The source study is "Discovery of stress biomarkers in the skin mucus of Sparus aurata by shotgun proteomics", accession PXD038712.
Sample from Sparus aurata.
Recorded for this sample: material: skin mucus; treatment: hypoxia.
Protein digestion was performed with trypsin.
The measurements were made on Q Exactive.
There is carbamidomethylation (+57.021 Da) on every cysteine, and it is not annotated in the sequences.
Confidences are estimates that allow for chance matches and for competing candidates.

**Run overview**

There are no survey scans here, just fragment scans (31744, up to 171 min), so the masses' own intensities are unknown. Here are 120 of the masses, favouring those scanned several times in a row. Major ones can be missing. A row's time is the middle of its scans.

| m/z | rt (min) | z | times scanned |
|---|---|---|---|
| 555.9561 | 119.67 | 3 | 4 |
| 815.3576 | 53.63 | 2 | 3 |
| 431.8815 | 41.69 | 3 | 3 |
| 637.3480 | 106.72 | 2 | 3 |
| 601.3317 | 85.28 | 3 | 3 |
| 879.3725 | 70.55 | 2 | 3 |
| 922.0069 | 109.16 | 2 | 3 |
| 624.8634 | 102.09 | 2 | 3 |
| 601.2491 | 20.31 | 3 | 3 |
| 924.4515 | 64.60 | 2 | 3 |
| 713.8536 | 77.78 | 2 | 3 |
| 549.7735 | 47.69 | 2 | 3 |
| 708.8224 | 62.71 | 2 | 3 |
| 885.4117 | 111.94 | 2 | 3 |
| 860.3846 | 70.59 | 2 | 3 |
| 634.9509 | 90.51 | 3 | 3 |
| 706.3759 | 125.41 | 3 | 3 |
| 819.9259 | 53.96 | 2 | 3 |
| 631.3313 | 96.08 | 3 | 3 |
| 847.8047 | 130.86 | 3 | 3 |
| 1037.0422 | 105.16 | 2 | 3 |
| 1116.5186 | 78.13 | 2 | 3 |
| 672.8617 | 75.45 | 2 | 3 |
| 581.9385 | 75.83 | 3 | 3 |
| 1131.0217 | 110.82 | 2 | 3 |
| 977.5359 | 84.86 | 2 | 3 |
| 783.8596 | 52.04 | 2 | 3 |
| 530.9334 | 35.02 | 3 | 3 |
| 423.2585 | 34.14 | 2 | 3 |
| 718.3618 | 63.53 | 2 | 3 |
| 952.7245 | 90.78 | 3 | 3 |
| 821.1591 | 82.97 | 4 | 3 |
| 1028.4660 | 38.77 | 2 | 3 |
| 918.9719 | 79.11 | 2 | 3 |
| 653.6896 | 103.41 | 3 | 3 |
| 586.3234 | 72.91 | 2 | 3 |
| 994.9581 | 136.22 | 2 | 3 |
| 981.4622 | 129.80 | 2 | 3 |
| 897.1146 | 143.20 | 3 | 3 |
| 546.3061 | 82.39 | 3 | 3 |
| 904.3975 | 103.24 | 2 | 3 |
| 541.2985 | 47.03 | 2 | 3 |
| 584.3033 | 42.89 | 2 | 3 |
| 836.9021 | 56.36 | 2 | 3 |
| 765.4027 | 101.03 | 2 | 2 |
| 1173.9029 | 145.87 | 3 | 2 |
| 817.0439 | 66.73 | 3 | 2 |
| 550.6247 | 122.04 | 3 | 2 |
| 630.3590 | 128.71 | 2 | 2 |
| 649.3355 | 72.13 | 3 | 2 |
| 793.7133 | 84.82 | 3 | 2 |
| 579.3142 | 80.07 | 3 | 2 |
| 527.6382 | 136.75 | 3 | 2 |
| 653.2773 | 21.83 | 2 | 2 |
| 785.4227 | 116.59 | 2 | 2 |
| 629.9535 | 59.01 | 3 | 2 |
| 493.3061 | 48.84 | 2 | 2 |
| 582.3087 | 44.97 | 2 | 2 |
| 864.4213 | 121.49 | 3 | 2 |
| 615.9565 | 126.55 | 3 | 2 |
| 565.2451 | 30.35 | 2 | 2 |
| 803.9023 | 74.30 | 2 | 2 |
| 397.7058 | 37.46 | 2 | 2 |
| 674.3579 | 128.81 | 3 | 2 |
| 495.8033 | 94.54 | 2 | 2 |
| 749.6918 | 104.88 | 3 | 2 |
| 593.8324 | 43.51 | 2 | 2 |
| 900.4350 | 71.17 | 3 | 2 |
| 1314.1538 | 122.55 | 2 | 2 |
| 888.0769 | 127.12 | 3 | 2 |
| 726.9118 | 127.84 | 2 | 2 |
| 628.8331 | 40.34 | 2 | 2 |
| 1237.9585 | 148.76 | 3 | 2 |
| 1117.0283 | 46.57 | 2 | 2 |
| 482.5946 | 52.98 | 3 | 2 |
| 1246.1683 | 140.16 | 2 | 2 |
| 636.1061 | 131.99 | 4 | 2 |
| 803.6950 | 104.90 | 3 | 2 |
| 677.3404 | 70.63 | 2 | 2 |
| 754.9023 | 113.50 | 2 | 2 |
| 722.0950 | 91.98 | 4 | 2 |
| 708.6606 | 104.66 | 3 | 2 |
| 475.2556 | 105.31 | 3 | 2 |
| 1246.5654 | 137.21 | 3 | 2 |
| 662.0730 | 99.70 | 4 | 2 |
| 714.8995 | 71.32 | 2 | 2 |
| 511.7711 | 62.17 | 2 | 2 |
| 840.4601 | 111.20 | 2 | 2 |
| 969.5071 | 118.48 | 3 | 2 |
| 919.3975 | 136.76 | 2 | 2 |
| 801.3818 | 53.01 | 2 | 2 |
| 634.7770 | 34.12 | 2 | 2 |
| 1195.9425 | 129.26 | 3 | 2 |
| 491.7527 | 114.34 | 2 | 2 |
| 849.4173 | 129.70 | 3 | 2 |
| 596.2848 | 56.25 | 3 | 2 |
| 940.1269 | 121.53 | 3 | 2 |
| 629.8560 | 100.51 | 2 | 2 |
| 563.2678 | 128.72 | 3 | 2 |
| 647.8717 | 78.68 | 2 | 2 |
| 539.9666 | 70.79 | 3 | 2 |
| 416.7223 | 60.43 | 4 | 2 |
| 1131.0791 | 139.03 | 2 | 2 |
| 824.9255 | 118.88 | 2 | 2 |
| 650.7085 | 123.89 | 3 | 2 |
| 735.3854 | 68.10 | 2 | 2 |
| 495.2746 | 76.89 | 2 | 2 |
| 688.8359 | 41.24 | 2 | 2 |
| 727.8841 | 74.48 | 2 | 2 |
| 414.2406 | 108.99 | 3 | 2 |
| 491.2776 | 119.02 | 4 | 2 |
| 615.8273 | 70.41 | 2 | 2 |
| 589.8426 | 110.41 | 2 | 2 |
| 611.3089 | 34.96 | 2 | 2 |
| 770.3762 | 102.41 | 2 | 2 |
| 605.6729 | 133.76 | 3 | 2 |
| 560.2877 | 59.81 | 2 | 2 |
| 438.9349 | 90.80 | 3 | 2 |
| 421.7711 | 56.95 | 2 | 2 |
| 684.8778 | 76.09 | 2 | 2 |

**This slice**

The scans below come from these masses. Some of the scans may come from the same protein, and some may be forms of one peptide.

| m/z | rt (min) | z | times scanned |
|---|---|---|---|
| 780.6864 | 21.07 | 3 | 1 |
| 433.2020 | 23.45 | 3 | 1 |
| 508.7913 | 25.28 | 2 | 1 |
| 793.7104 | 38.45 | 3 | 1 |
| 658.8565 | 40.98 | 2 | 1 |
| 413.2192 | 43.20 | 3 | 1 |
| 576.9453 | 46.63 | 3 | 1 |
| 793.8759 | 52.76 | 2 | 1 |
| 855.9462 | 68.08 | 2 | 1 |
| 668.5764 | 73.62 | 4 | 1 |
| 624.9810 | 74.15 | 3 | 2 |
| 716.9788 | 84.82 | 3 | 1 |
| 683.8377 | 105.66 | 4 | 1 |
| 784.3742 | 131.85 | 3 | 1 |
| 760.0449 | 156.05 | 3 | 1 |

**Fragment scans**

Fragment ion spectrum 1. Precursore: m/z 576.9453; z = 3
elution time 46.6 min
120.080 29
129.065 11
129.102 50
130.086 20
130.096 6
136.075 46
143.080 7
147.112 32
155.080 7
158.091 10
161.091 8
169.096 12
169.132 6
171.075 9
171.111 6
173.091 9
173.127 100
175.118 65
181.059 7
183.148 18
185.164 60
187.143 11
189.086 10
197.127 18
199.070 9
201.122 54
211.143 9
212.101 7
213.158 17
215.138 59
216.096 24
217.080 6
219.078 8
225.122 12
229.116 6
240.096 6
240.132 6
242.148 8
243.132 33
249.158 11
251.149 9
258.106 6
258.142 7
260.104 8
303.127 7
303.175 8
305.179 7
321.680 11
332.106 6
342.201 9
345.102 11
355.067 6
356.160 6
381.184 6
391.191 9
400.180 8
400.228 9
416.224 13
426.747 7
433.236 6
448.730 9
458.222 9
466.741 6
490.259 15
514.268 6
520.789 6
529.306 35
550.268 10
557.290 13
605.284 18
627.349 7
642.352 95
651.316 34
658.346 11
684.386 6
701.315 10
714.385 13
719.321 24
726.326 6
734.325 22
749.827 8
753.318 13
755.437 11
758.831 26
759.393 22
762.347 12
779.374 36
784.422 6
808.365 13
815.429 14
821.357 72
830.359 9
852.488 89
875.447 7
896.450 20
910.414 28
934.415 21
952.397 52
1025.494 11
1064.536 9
Putative peptide: IVDDNFEHTEPASVR (almost certain)
Fragment assignments: y1 175.118, y5 529.306, y6 658.346, y7 759.393, y8 896.450, y8++ 448.730, y9 1025.494, y12++ 701.315, y13++ 758.831, y14++ 808.365, b2 213.158, y1-NH3 158.091, y13-H2O++ 749.827, a2 185.164, internal ASV-H2O 240.132, internal ASV 258.142, internal DDN 345.102, immonium F 120.080
Further peaks fit a co-eluting peptide: TSNPLPLEQR (2+, m/z 577.81): b2 189.086, b3 303.127, y2 303.175, b4 400.180, y5 642.352, y6 755.437, y7 852.488

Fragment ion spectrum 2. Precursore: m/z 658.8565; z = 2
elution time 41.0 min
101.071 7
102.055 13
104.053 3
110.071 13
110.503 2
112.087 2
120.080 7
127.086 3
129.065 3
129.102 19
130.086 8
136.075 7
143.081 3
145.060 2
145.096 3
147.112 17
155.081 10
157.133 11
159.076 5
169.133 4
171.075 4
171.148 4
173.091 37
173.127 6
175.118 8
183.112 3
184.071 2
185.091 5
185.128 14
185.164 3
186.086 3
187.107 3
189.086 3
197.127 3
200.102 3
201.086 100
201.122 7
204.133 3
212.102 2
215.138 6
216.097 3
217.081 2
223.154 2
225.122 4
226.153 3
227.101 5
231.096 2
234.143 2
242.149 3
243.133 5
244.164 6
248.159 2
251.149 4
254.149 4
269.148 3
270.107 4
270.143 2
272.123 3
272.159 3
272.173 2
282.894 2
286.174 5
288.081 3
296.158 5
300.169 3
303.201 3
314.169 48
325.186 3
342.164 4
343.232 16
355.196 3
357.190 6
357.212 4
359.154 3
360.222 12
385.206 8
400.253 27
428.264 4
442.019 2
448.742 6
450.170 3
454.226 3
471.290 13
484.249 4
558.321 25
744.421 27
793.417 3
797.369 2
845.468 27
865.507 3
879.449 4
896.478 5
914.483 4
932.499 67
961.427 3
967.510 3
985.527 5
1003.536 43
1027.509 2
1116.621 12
Putative peptide: AELASTSVSAGPVK (almost certain)
Fragment assignments: y1 147.112, y3 343.232, y4 400.253, y5 471.290, y6 558.321, y8 744.421, y9 845.468, y10 932.499, y11 1003.536, y12 1116.621, b2 201.086, b3 314.169, b4 385.206, y1-H2O 129.102, y1-NH3 130.086, y10-H2O 914.483, y11-H2O 985.527, b3-H2O 296.158, b5-H2O 454.226, a2 173.091, a3 286.174, a4 357.212, internal AG-CO 101.071, internal GP-CO 127.086, internal AG 129.065, internal GP 155.081, internal LA-CO 157.133, internal AS 159.076, internal PV-CO 169.133, internal ST-H2O 171.075, internal LA 185.128, internal SV 187.107, internal ST 189.086, internal PV 197.127, internal EL-CO 215.138, internal SAG 216.097, internal EL-H2O 225.122, internal EL 243.133, internal GPV 254.149, internal LAS 272.159, internal AGPV 325.186, immonium E 102.055

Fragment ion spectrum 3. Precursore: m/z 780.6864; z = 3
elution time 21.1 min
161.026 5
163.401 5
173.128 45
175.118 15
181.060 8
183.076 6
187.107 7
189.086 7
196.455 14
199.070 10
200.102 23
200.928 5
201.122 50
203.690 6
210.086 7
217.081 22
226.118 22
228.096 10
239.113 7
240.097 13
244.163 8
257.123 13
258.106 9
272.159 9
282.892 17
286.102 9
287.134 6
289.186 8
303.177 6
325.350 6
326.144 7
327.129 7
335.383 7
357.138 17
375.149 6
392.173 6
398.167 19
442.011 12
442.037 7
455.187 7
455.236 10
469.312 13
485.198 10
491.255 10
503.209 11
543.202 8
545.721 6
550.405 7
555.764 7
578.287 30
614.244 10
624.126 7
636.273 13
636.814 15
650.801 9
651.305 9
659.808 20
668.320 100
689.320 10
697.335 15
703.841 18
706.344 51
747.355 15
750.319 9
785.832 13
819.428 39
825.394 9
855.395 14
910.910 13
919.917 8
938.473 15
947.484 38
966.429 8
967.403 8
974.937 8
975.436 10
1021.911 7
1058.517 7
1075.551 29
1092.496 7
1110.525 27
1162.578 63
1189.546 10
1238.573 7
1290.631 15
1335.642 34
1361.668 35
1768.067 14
Putative peptide: GTSEQQTDSAPQGDLQNQGNHK (almost certain)
Fragment assignments: y4 455.236, y6 697.335, y7 825.394, y8 938.473, y10 1110.525, y10++ 555.764, y11 1238.573, y12 1335.642, y12++ 668.320, y13++ 703.841, y14++ 747.355, y16++ 855.395, b4 375.149, b5 503.209, y12-NH3++ 659.808, y17-NH3++ 910.910, y18-NH3++ 974.937, b3-H2O 228.096, b4-H2O 357.138, b5-H2O 485.198, b6-NH3 614.244, internal PQGD 398.167, y18-NH3++ isotope 975.436

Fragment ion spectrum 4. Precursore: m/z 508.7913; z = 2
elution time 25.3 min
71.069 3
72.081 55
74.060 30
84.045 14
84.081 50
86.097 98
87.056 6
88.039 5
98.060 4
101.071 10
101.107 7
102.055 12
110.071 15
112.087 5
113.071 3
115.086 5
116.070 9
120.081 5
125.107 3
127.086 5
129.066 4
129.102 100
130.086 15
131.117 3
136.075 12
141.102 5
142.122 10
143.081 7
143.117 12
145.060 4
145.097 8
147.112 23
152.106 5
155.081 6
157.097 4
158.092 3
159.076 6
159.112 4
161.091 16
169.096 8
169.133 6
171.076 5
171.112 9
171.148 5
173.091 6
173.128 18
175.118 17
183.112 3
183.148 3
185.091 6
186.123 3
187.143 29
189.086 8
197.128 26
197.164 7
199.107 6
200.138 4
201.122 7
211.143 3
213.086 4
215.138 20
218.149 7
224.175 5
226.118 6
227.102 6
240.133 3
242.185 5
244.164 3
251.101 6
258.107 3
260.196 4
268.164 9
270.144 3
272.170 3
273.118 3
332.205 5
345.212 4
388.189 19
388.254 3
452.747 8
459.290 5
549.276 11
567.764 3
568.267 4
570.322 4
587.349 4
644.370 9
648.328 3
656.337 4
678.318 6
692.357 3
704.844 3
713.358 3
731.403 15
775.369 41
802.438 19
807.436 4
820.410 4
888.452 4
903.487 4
Putative peptide: LTASGGAAQLK (almost certain)
Fragment assignments: y1 147.112, y2 260.196, y3 388.254, y4 459.290, y6 587.349, y7 644.370, y8 731.403, y9 802.438, y10 903.487, b2 215.138, y1-H2O 129.102, y1-NH3 130.086, y2-H2O 242.185, y6-NH3 570.322, b2-H2O 197.128, b3-H2O 268.164, a2 187.143, internal ASGG 273.118, immonium T 74.060, immonium Q-NH3 84.045, immonium K-NH3 84.081, immonium L/I 86.097, immonium Q 101.071, immonium K 101.107

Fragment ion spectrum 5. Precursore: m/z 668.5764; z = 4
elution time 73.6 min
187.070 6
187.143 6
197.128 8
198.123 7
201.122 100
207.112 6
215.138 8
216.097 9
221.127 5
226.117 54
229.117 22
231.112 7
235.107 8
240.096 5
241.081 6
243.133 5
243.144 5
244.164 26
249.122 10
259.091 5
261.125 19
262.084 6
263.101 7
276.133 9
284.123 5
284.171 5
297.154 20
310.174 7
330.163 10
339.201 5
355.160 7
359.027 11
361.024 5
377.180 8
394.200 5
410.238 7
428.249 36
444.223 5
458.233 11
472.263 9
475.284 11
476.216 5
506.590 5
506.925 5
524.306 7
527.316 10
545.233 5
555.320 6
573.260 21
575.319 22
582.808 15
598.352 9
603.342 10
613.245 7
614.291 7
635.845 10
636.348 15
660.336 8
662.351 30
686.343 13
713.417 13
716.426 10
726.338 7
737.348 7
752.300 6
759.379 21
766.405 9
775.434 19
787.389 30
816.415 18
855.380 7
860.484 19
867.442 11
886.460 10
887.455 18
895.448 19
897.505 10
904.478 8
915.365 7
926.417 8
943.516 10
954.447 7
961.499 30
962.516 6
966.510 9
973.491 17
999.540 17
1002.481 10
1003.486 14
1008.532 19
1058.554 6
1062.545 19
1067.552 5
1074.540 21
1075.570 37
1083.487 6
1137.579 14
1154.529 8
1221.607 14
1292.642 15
Putative peptide: DLNKPQEEEAPQAFTSVTIDSSHK (almost certain)
Fragment assignments: y2 284.171, y4 458.233, y5 573.260, y6 686.343, y7 787.389, y7++ 394.200, y8 886.460, y9 973.491, y10 1074.540, y11 1221.607, y12 1292.642, y14++ 759.379, y14+++ 506.590, b2 229.117, b8 954.447, b9 1083.487, b10 1154.529, a2 201.122, internal APQ 297.154, internal TID 330.163, internal PQE 355.160, internal PQAF 444.223, internal PQEEE 613.245, y14+++ isotope 506.925

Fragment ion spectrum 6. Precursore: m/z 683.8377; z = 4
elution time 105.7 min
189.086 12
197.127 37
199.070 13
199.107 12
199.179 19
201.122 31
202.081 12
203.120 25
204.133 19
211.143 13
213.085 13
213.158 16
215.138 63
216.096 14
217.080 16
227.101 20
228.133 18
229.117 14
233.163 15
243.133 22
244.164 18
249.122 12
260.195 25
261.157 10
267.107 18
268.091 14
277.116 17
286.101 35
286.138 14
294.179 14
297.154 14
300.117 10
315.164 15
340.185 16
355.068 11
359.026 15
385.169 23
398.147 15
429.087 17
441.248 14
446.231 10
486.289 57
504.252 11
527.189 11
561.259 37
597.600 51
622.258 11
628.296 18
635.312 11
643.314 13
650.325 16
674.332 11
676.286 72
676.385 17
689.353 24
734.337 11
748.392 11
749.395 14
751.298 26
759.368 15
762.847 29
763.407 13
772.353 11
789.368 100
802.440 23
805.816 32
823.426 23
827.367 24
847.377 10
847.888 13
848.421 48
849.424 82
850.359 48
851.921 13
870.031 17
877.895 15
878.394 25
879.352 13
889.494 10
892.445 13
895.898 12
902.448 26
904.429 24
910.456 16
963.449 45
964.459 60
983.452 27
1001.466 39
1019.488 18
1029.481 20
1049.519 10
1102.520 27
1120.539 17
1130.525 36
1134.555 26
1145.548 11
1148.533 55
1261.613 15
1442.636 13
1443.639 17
Putative peptide: ITNSLFEPELYKSEHEVDDPELK (highly likely)
Fragment assignments: y2 260.195, y4 486.289, y16++ 964.459, y16+++ 643.314, y18++ 1102.520, b2 215.138, b8 902.448, b2-H2O 197.127

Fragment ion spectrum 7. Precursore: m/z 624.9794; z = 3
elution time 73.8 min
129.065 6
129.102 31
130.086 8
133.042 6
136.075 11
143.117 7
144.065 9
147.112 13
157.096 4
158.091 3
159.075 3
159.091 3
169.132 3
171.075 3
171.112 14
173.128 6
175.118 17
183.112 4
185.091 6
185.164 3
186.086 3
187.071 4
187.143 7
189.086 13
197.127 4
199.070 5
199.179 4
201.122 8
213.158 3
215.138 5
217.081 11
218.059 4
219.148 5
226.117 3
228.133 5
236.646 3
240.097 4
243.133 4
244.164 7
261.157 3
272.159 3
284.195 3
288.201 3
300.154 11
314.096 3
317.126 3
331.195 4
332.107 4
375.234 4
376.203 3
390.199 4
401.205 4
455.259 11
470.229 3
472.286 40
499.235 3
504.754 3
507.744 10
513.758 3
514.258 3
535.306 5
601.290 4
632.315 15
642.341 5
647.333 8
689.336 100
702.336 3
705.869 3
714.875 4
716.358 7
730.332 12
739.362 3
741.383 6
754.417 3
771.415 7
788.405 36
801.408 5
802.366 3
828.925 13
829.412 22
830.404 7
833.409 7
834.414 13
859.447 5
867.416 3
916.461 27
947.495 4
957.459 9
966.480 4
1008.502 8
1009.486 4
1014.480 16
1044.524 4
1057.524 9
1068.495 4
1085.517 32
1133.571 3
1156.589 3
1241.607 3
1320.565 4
Putative peptide: DTDLREVQGAVGCPSIR (almost certain)
Fragment assignments: y1 175.118, y2 288.201, y3 375.234, y4 472.286, y4++ 236.646, y5 632.315, y6 689.336, y7 788.405, y8 859.447, y9 916.461, y10 1044.524, y13++ 714.875, y14++ 771.415, y15++ 828.925, b2 217.081, b3 332.107, b5 601.290, b6 730.332, b8 957.459, b9 1014.480, b9++ 507.744, b10 1085.517, b12 1241.607, y1-NH3 158.091, y4-NH3 455.259, y4-NH3++ 228.133, y10-H2O++ 513.758, y13-H2O++ 705.869, b2-H2O 199.070, b3-H2O 314.096, b8-H2O++ 470.229, b9-NH3++ 499.235, b10-NH3 1068.495, a2 189.086, a6 702.336, a10 1057.524, internal GA 129.065, internal VG-CO 129.102, internal AV-CO 143.117, internal VG 157.096, internal AV 171.112, internal SI-CO 173.128, internal SI-H2O 183.112, internal PS 185.091, internal QG 186.086, internal SI 201.122, internal GC 218.059, internal VGC 317.126, internal DLRE 514.258, immonium C(cam) 133.042

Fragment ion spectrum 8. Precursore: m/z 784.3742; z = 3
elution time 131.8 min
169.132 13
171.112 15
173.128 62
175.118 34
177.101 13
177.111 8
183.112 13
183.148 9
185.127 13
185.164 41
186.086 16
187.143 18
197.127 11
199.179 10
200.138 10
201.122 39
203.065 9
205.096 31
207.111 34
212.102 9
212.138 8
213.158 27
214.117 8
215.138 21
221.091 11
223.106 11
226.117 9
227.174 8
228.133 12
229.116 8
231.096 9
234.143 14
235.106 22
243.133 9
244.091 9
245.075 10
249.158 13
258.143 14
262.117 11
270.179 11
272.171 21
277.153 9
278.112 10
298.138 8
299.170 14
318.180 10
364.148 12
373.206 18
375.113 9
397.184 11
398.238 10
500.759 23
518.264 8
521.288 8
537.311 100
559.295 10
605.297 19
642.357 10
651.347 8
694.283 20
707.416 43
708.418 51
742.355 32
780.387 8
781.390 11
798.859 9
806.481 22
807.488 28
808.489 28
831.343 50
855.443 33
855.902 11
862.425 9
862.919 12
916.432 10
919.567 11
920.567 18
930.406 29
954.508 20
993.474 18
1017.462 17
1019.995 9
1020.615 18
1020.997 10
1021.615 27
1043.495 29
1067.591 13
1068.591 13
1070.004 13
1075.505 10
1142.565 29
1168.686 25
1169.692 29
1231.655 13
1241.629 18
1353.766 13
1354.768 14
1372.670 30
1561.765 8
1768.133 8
Putative peptide: FGISDGDTSVMVVLVHSEDESK (almost certain)
Fragment assignments: y2 234.143, y6 694.283, y7 831.343, y8 930.406, y9 1043.495, y10 1142.565, y11 1241.629, y12 1372.670, y17++ 916.432, y19++ 1017.462, b2 205.096, b3 318.180, y4-NH3++ 231.096, a2 177.101
Further peaks fit a co-eluting peptide: VLGQFTLVGIPPAPR (2+, m/z 782.96): y1 175.118, b2 213.158, b3 270.179, y2 272.171, b4 398.238, y5 537.311, y7 707.416, y8 806.481, y9 919.567, y10 1020.615

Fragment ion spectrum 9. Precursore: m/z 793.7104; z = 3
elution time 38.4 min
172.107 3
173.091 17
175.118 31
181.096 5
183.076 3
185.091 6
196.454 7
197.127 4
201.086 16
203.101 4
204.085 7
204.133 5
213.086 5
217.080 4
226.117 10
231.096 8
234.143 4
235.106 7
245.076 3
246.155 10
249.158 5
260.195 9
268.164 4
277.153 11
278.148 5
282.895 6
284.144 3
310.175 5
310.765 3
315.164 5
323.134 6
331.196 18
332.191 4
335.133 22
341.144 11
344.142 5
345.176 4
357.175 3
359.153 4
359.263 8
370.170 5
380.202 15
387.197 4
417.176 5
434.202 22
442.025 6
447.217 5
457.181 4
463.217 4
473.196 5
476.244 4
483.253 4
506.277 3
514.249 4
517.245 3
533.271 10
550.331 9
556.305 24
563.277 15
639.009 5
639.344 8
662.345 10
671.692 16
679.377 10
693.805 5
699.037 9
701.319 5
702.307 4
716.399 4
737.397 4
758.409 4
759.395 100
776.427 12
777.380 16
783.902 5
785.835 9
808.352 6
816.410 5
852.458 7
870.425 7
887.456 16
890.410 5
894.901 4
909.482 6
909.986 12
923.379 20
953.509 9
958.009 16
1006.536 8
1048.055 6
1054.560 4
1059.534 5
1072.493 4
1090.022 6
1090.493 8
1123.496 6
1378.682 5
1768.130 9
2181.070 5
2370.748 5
Putative peptide: AETDTETDKVTETAQPVSTEAR (almost certain)
Fragment assignments: y1 175.118, y2 246.155, y4 476.244, y5 563.277, y6 662.345, y7 759.395, y7++ 380.202, y8 887.456, y10 1059.534, y15++ 816.410, y20++ 1090.022, b2 201.086, b10 1090.493, y8-NH3 870.425, b2-H2O 183.076, b13-H2O++ 702.307, a2 173.091, internal TDK 345.176, internal PVSTE 514.249

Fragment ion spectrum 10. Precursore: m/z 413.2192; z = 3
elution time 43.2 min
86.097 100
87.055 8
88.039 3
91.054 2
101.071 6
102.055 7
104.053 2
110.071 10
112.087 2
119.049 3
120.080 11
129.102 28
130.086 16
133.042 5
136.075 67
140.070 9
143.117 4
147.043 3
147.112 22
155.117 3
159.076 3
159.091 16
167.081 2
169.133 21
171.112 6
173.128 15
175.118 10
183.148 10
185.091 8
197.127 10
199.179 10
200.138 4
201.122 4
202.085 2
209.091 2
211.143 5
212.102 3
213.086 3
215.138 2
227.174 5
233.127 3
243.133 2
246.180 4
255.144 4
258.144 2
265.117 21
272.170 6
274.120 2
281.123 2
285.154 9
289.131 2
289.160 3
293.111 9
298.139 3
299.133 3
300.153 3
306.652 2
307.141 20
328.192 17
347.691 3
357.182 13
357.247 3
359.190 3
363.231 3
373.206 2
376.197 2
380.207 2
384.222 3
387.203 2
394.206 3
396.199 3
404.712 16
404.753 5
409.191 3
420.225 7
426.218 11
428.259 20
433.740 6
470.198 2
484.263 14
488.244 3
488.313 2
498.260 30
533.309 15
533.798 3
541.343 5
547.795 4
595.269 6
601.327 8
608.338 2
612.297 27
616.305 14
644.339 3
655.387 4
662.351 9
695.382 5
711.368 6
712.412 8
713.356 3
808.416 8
Putative peptide: QTSIPVWHRN (almost certain)
Fragment assignments: y2 289.160, y3 426.218, y4 612.297, y4++ 306.652, y5 711.368, y6 808.416, y6++ 404.712, y3-NH3 409.191, y4-NH3 595.269, y4-NH3++ 298.139, y6-NH3++ 396.199, b2-H2O 212.102, b2-NH3 213.086, b3-H2O 299.133, b6-H2O 608.338, a1 101.071, immonium L/I 86.097, immonium N 87.055, immonium H 110.071, immonium R-NH3 112.087, immonium W 159.091

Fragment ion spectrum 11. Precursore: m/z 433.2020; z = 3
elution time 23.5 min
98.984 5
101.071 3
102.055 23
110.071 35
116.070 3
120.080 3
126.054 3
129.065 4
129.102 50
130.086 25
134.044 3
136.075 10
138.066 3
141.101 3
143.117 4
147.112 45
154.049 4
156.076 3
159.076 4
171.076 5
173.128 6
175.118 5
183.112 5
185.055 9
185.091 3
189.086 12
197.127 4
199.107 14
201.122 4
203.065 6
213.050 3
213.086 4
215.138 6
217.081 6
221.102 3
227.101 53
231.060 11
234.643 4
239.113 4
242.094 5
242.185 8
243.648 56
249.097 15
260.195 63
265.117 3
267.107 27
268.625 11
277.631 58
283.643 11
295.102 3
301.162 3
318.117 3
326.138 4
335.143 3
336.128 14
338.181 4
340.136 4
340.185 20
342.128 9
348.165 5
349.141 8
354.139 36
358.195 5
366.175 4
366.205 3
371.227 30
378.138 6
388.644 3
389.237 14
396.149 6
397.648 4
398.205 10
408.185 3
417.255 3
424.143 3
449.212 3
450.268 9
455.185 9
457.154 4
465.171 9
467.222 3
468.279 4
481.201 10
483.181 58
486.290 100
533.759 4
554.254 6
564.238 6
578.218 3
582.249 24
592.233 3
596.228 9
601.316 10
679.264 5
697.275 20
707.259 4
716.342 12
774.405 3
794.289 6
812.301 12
Putative peptide: SEHEVDDPELK (almost certain)
Fragment assignments: y1 147.112, y2 260.195, y3 389.237, y4 486.290, y4++ 243.648, y5 601.316, y5++ 301.162, y6 716.342, b2 217.081, b3 354.139, b4 483.181, b4++ 242.094, b5 582.249, b6 697.275, b6++ 349.141, b7 812.301, b8++ 455.185, y1-H2O 129.102, y1-NH3 130.086, y2-H2O 242.185, y3-H2O 371.227, y4-H2O 468.279, y4-H2O++ 234.643, b3-H2O 336.128, b4-H2O 465.171, b5-H2O 564.238, b6-H2O 679.264, b6-H2O++ 340.136, b7-H2O 794.289, b7-H2O++ 397.648, a2 189.086, a5 554.254, internal DP-CO 185.091, internal PE-CO 199.107, internal DD-CO 203.065, internal DP 213.086, internal PE 227.101, internal DD 231.060, internal EH-CO 239.113, internal EH-H2O 249.097, internal EH 267.107, internal PEL 340.185, internal DPE 342.128, internal HEV-H2O 348.165, internal HEV 366.175, internal EHE-H2O 378.138, internal EHE 396.149, internal DDPE 457.154, internal HEVD 481.201, immonium E 102.055, immonium H 110.071

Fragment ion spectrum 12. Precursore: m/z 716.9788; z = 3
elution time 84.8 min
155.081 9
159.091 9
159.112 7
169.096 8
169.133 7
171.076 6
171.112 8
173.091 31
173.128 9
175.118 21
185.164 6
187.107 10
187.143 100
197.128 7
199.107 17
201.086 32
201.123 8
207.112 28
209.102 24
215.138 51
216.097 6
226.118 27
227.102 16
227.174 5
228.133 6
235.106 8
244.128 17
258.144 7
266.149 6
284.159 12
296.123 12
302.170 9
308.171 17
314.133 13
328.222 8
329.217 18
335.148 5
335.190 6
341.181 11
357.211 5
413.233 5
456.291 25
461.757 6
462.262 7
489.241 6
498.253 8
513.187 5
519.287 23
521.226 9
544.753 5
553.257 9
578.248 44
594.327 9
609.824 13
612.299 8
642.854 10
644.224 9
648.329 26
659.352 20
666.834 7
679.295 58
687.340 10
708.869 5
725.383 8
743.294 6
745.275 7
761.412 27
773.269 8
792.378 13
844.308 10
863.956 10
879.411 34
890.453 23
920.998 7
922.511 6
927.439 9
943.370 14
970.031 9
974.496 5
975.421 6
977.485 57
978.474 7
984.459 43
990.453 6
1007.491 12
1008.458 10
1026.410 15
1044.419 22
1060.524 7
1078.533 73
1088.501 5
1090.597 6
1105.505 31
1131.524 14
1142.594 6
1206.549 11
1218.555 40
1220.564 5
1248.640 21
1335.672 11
Putative peptide: AEMSCGHAVTPESLTGWCR (almost certain)
Fragment assignments: y1 175.118, y2 335.148, y3 521.226, y4 578.248, y5 679.295, y6 792.378, y7 879.411, y8 1008.458, y9 1105.505, y9++ 553.257, y10 1206.549, b2 201.086, b7 773.269, b8 844.308, b9 943.370, b10 1044.419, b10-H2O 1026.410, a2 173.091, a7 745.275, internal PES-H2O 296.123, internal HAV 308.171, internal PES 314.133, immonium W 159.091
Further peaks fit a co-eluting peptide: TLSFGSDLNYSTK (2+, m/z 716.85): b2 215.138, b3 302.170, y3 335.190, y4 498.253, y5 612.299, y6 725.383, y8 927.439, y9 984.459, y10 1131.524, y11 1218.555

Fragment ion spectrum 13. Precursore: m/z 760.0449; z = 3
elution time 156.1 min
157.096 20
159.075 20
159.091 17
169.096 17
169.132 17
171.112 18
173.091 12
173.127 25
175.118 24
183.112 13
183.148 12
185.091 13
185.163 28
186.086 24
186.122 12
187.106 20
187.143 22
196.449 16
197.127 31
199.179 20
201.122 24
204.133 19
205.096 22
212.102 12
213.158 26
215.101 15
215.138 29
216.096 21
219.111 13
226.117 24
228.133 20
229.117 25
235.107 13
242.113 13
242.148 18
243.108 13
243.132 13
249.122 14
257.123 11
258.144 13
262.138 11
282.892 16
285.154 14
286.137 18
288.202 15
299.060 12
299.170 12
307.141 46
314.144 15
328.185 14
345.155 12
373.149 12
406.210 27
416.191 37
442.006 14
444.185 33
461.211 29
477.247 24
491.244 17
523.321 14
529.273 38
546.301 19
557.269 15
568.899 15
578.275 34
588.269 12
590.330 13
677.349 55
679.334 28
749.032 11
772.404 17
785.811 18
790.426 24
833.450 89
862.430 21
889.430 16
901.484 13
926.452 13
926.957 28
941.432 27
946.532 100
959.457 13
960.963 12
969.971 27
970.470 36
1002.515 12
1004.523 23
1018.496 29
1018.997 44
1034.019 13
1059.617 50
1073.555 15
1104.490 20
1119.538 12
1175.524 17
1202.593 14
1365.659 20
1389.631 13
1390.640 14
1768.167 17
Putative peptide: AEFEVHEVYAVDVLVSTGEGK (highly likely)
Fragment assignments: y2 204.133, y5 491.244, y6 578.275, y7 677.349, y8 790.426, y10 1004.523, b8 941.432, b9 1104.490, b10 1175.524, b10++ 588.269, b12 1389.631, y2-H2O 186.122, y2-NH3 187.106, a2 173.091, b12 isotope 1390.640

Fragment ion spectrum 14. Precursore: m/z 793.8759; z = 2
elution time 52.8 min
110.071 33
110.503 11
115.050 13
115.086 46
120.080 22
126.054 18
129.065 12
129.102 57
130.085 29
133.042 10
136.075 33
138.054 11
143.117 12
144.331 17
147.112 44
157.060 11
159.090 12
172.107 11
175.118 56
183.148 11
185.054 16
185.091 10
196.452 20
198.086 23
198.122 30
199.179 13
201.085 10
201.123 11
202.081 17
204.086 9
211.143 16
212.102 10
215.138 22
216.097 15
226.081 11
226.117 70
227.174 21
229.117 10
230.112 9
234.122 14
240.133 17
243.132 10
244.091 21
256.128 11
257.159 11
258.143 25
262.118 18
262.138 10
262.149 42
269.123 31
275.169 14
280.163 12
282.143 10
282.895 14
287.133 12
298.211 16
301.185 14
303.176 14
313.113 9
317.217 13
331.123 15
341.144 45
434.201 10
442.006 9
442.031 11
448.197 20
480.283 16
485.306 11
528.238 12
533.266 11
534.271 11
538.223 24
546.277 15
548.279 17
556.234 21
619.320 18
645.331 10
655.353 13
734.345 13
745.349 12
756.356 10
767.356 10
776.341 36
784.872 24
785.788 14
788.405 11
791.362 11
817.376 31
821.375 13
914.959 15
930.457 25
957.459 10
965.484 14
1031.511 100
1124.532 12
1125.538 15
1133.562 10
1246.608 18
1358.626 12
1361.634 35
Putative peptide: PQDGGTPLSDACLQK (almost certain)
Fragment assignments: y1 147.112, y2 275.169, y4 548.279, y5 619.320, y6 734.345, y7 821.375, y9 1031.511, y12 1246.608, y13 1361.634, y14++ 745.349, b2 226.117, b3 341.144, b6 556.234, y1-H2O 129.102, y1-NH3 130.085, y2-H2O 257.159, y2-NH3 258.143, b6-H2O 538.223, a2 198.122, a6 528.238, prec-H2O++ 784.872, internal GGT-H2O 198.086, internal GGT 216.097, internal GTP 256.128, internal DGGT 331.123, immonium C(cam) 133.042

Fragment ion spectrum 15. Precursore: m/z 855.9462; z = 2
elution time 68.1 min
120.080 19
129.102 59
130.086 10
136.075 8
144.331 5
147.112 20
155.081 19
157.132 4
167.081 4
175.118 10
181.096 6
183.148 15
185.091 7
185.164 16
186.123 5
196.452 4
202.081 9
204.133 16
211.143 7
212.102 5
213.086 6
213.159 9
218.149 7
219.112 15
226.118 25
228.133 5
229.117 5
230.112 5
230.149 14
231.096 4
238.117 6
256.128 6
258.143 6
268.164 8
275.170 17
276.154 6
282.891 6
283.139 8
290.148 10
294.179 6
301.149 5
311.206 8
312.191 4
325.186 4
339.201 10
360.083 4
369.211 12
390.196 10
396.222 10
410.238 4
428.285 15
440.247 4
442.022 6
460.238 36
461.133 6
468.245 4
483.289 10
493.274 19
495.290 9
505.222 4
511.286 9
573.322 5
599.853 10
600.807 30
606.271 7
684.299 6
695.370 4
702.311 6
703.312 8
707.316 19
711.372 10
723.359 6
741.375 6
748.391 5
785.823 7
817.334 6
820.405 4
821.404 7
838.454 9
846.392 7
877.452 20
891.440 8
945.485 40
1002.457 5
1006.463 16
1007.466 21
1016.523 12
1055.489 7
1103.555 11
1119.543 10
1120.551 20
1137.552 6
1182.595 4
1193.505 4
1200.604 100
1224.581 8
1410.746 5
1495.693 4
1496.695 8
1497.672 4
Putative peptide: ATAGPLPSAPTSSLPSEK (almost certain)
Fragment assignments: y1 147.112, y2 276.154, y4 460.238, y5 573.322, y9 945.485, y10 1016.523, y11 1103.555, y12 1200.604, y12++ 600.807, y14 1410.746, b4 301.149, b6 511.286, b8 695.370, y1-H2O 129.102, y1-NH3 130.086, y2-H2O 258.143, y12-H2O 1182.595, b2-H2O 155.081, b3-H2O 226.118, b4-H2O 283.139, b6-H2O 493.274, b9-H2O 748.391, b13-H2O 1120.551, a6 483.289, internal TAG-H2O 212.102, internal TAG 230.112, internal PSA-H2O 238.117, internal PSA 256.128, internal GPL 268.164, internal AGPL 339.201, internal LPSA 369.211

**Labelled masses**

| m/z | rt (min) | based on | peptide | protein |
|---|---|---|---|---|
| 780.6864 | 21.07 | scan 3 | GTSEQQTDSAPQGDLQNQGNHK | Microtubule-associated protein futsch-like (A0A671YP83) |
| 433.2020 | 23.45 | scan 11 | SEHEVDDPELK | pa2g4b |
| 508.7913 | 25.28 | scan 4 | LTASGGAAQLK | Microtubule-associated protein futsch-like (A0A671YP83) |
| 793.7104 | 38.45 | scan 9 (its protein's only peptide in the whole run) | AETDTETDKVTETAQPVSTEAR | Uncharacterized protein (A0A671YAG6) (rests on one peptide) |
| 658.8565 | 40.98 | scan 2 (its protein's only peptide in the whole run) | AELASTSVSAGPVK | Uncharacterized protein (A0A671U6I0) (rests on one peptide) |
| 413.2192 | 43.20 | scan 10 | QTSIPVWHRN | si:ch211-212k18.15 |
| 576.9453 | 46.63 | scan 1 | IVDDNFEHTEPASVR | mylk5 |
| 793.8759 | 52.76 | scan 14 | PQDGGTPLSDACLQK | Microtubule-associated protein futsch-like (A0A671YP83) |
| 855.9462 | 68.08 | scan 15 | ATAGPLPSAPTSSLPSEK | Microtubule-associated protein futsch-like (A0A671YP83) |
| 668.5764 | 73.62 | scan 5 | DLNKPQEEEAPQAFTSVTIDSSHK | mylk5 |
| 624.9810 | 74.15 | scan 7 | DTDLREVQGAVGCPSIR | si:ch211-212k18.15 |
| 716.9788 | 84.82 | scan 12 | AEMSCGHAVTPESLTGWCR | si:ch211-212k18.15 |
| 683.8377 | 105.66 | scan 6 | ITNSLFEPELYKSEHEVDDPELK | pa2g4b |
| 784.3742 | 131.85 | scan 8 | FGISDGDTSVMVVLVHSEDESK | tprkb |
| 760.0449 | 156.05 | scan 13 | AEFEVHEVYAVDVLVSTGEGK | pa2g4b |

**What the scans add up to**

- Scans 1 and 5: 2 peptides of Myosin, light chain kinase 5 (mylk5, A0A671XSJ6). These scans cover residues 413-436 and 527-541 of its 869 residues.
- Scans 3, 4, 14 and 15: 4 peptides of Microtubule-associated protein futsch-like (LOC115570066, A0A671YP83). These scans cover residues 563-584, 2054-2064, 2103-2120 and 2169-2183 of its 2439 residues.
- Scans 6, 11 and 13: 3 peptides of Proliferation-associated 2G4, b (pa2g4b, A0A671VN43). These scans cover residues 216-236 and 333-355 of its 392 residues.
- Scans 7, 10 and 12: 3 peptides of Probable E3 ubiquitin-protein ligase ARI5 (si:ch211-212k18.15, A0A671V2J0). These scans cover residues 64-82, 214-230 and 287-296 of its 296 residues.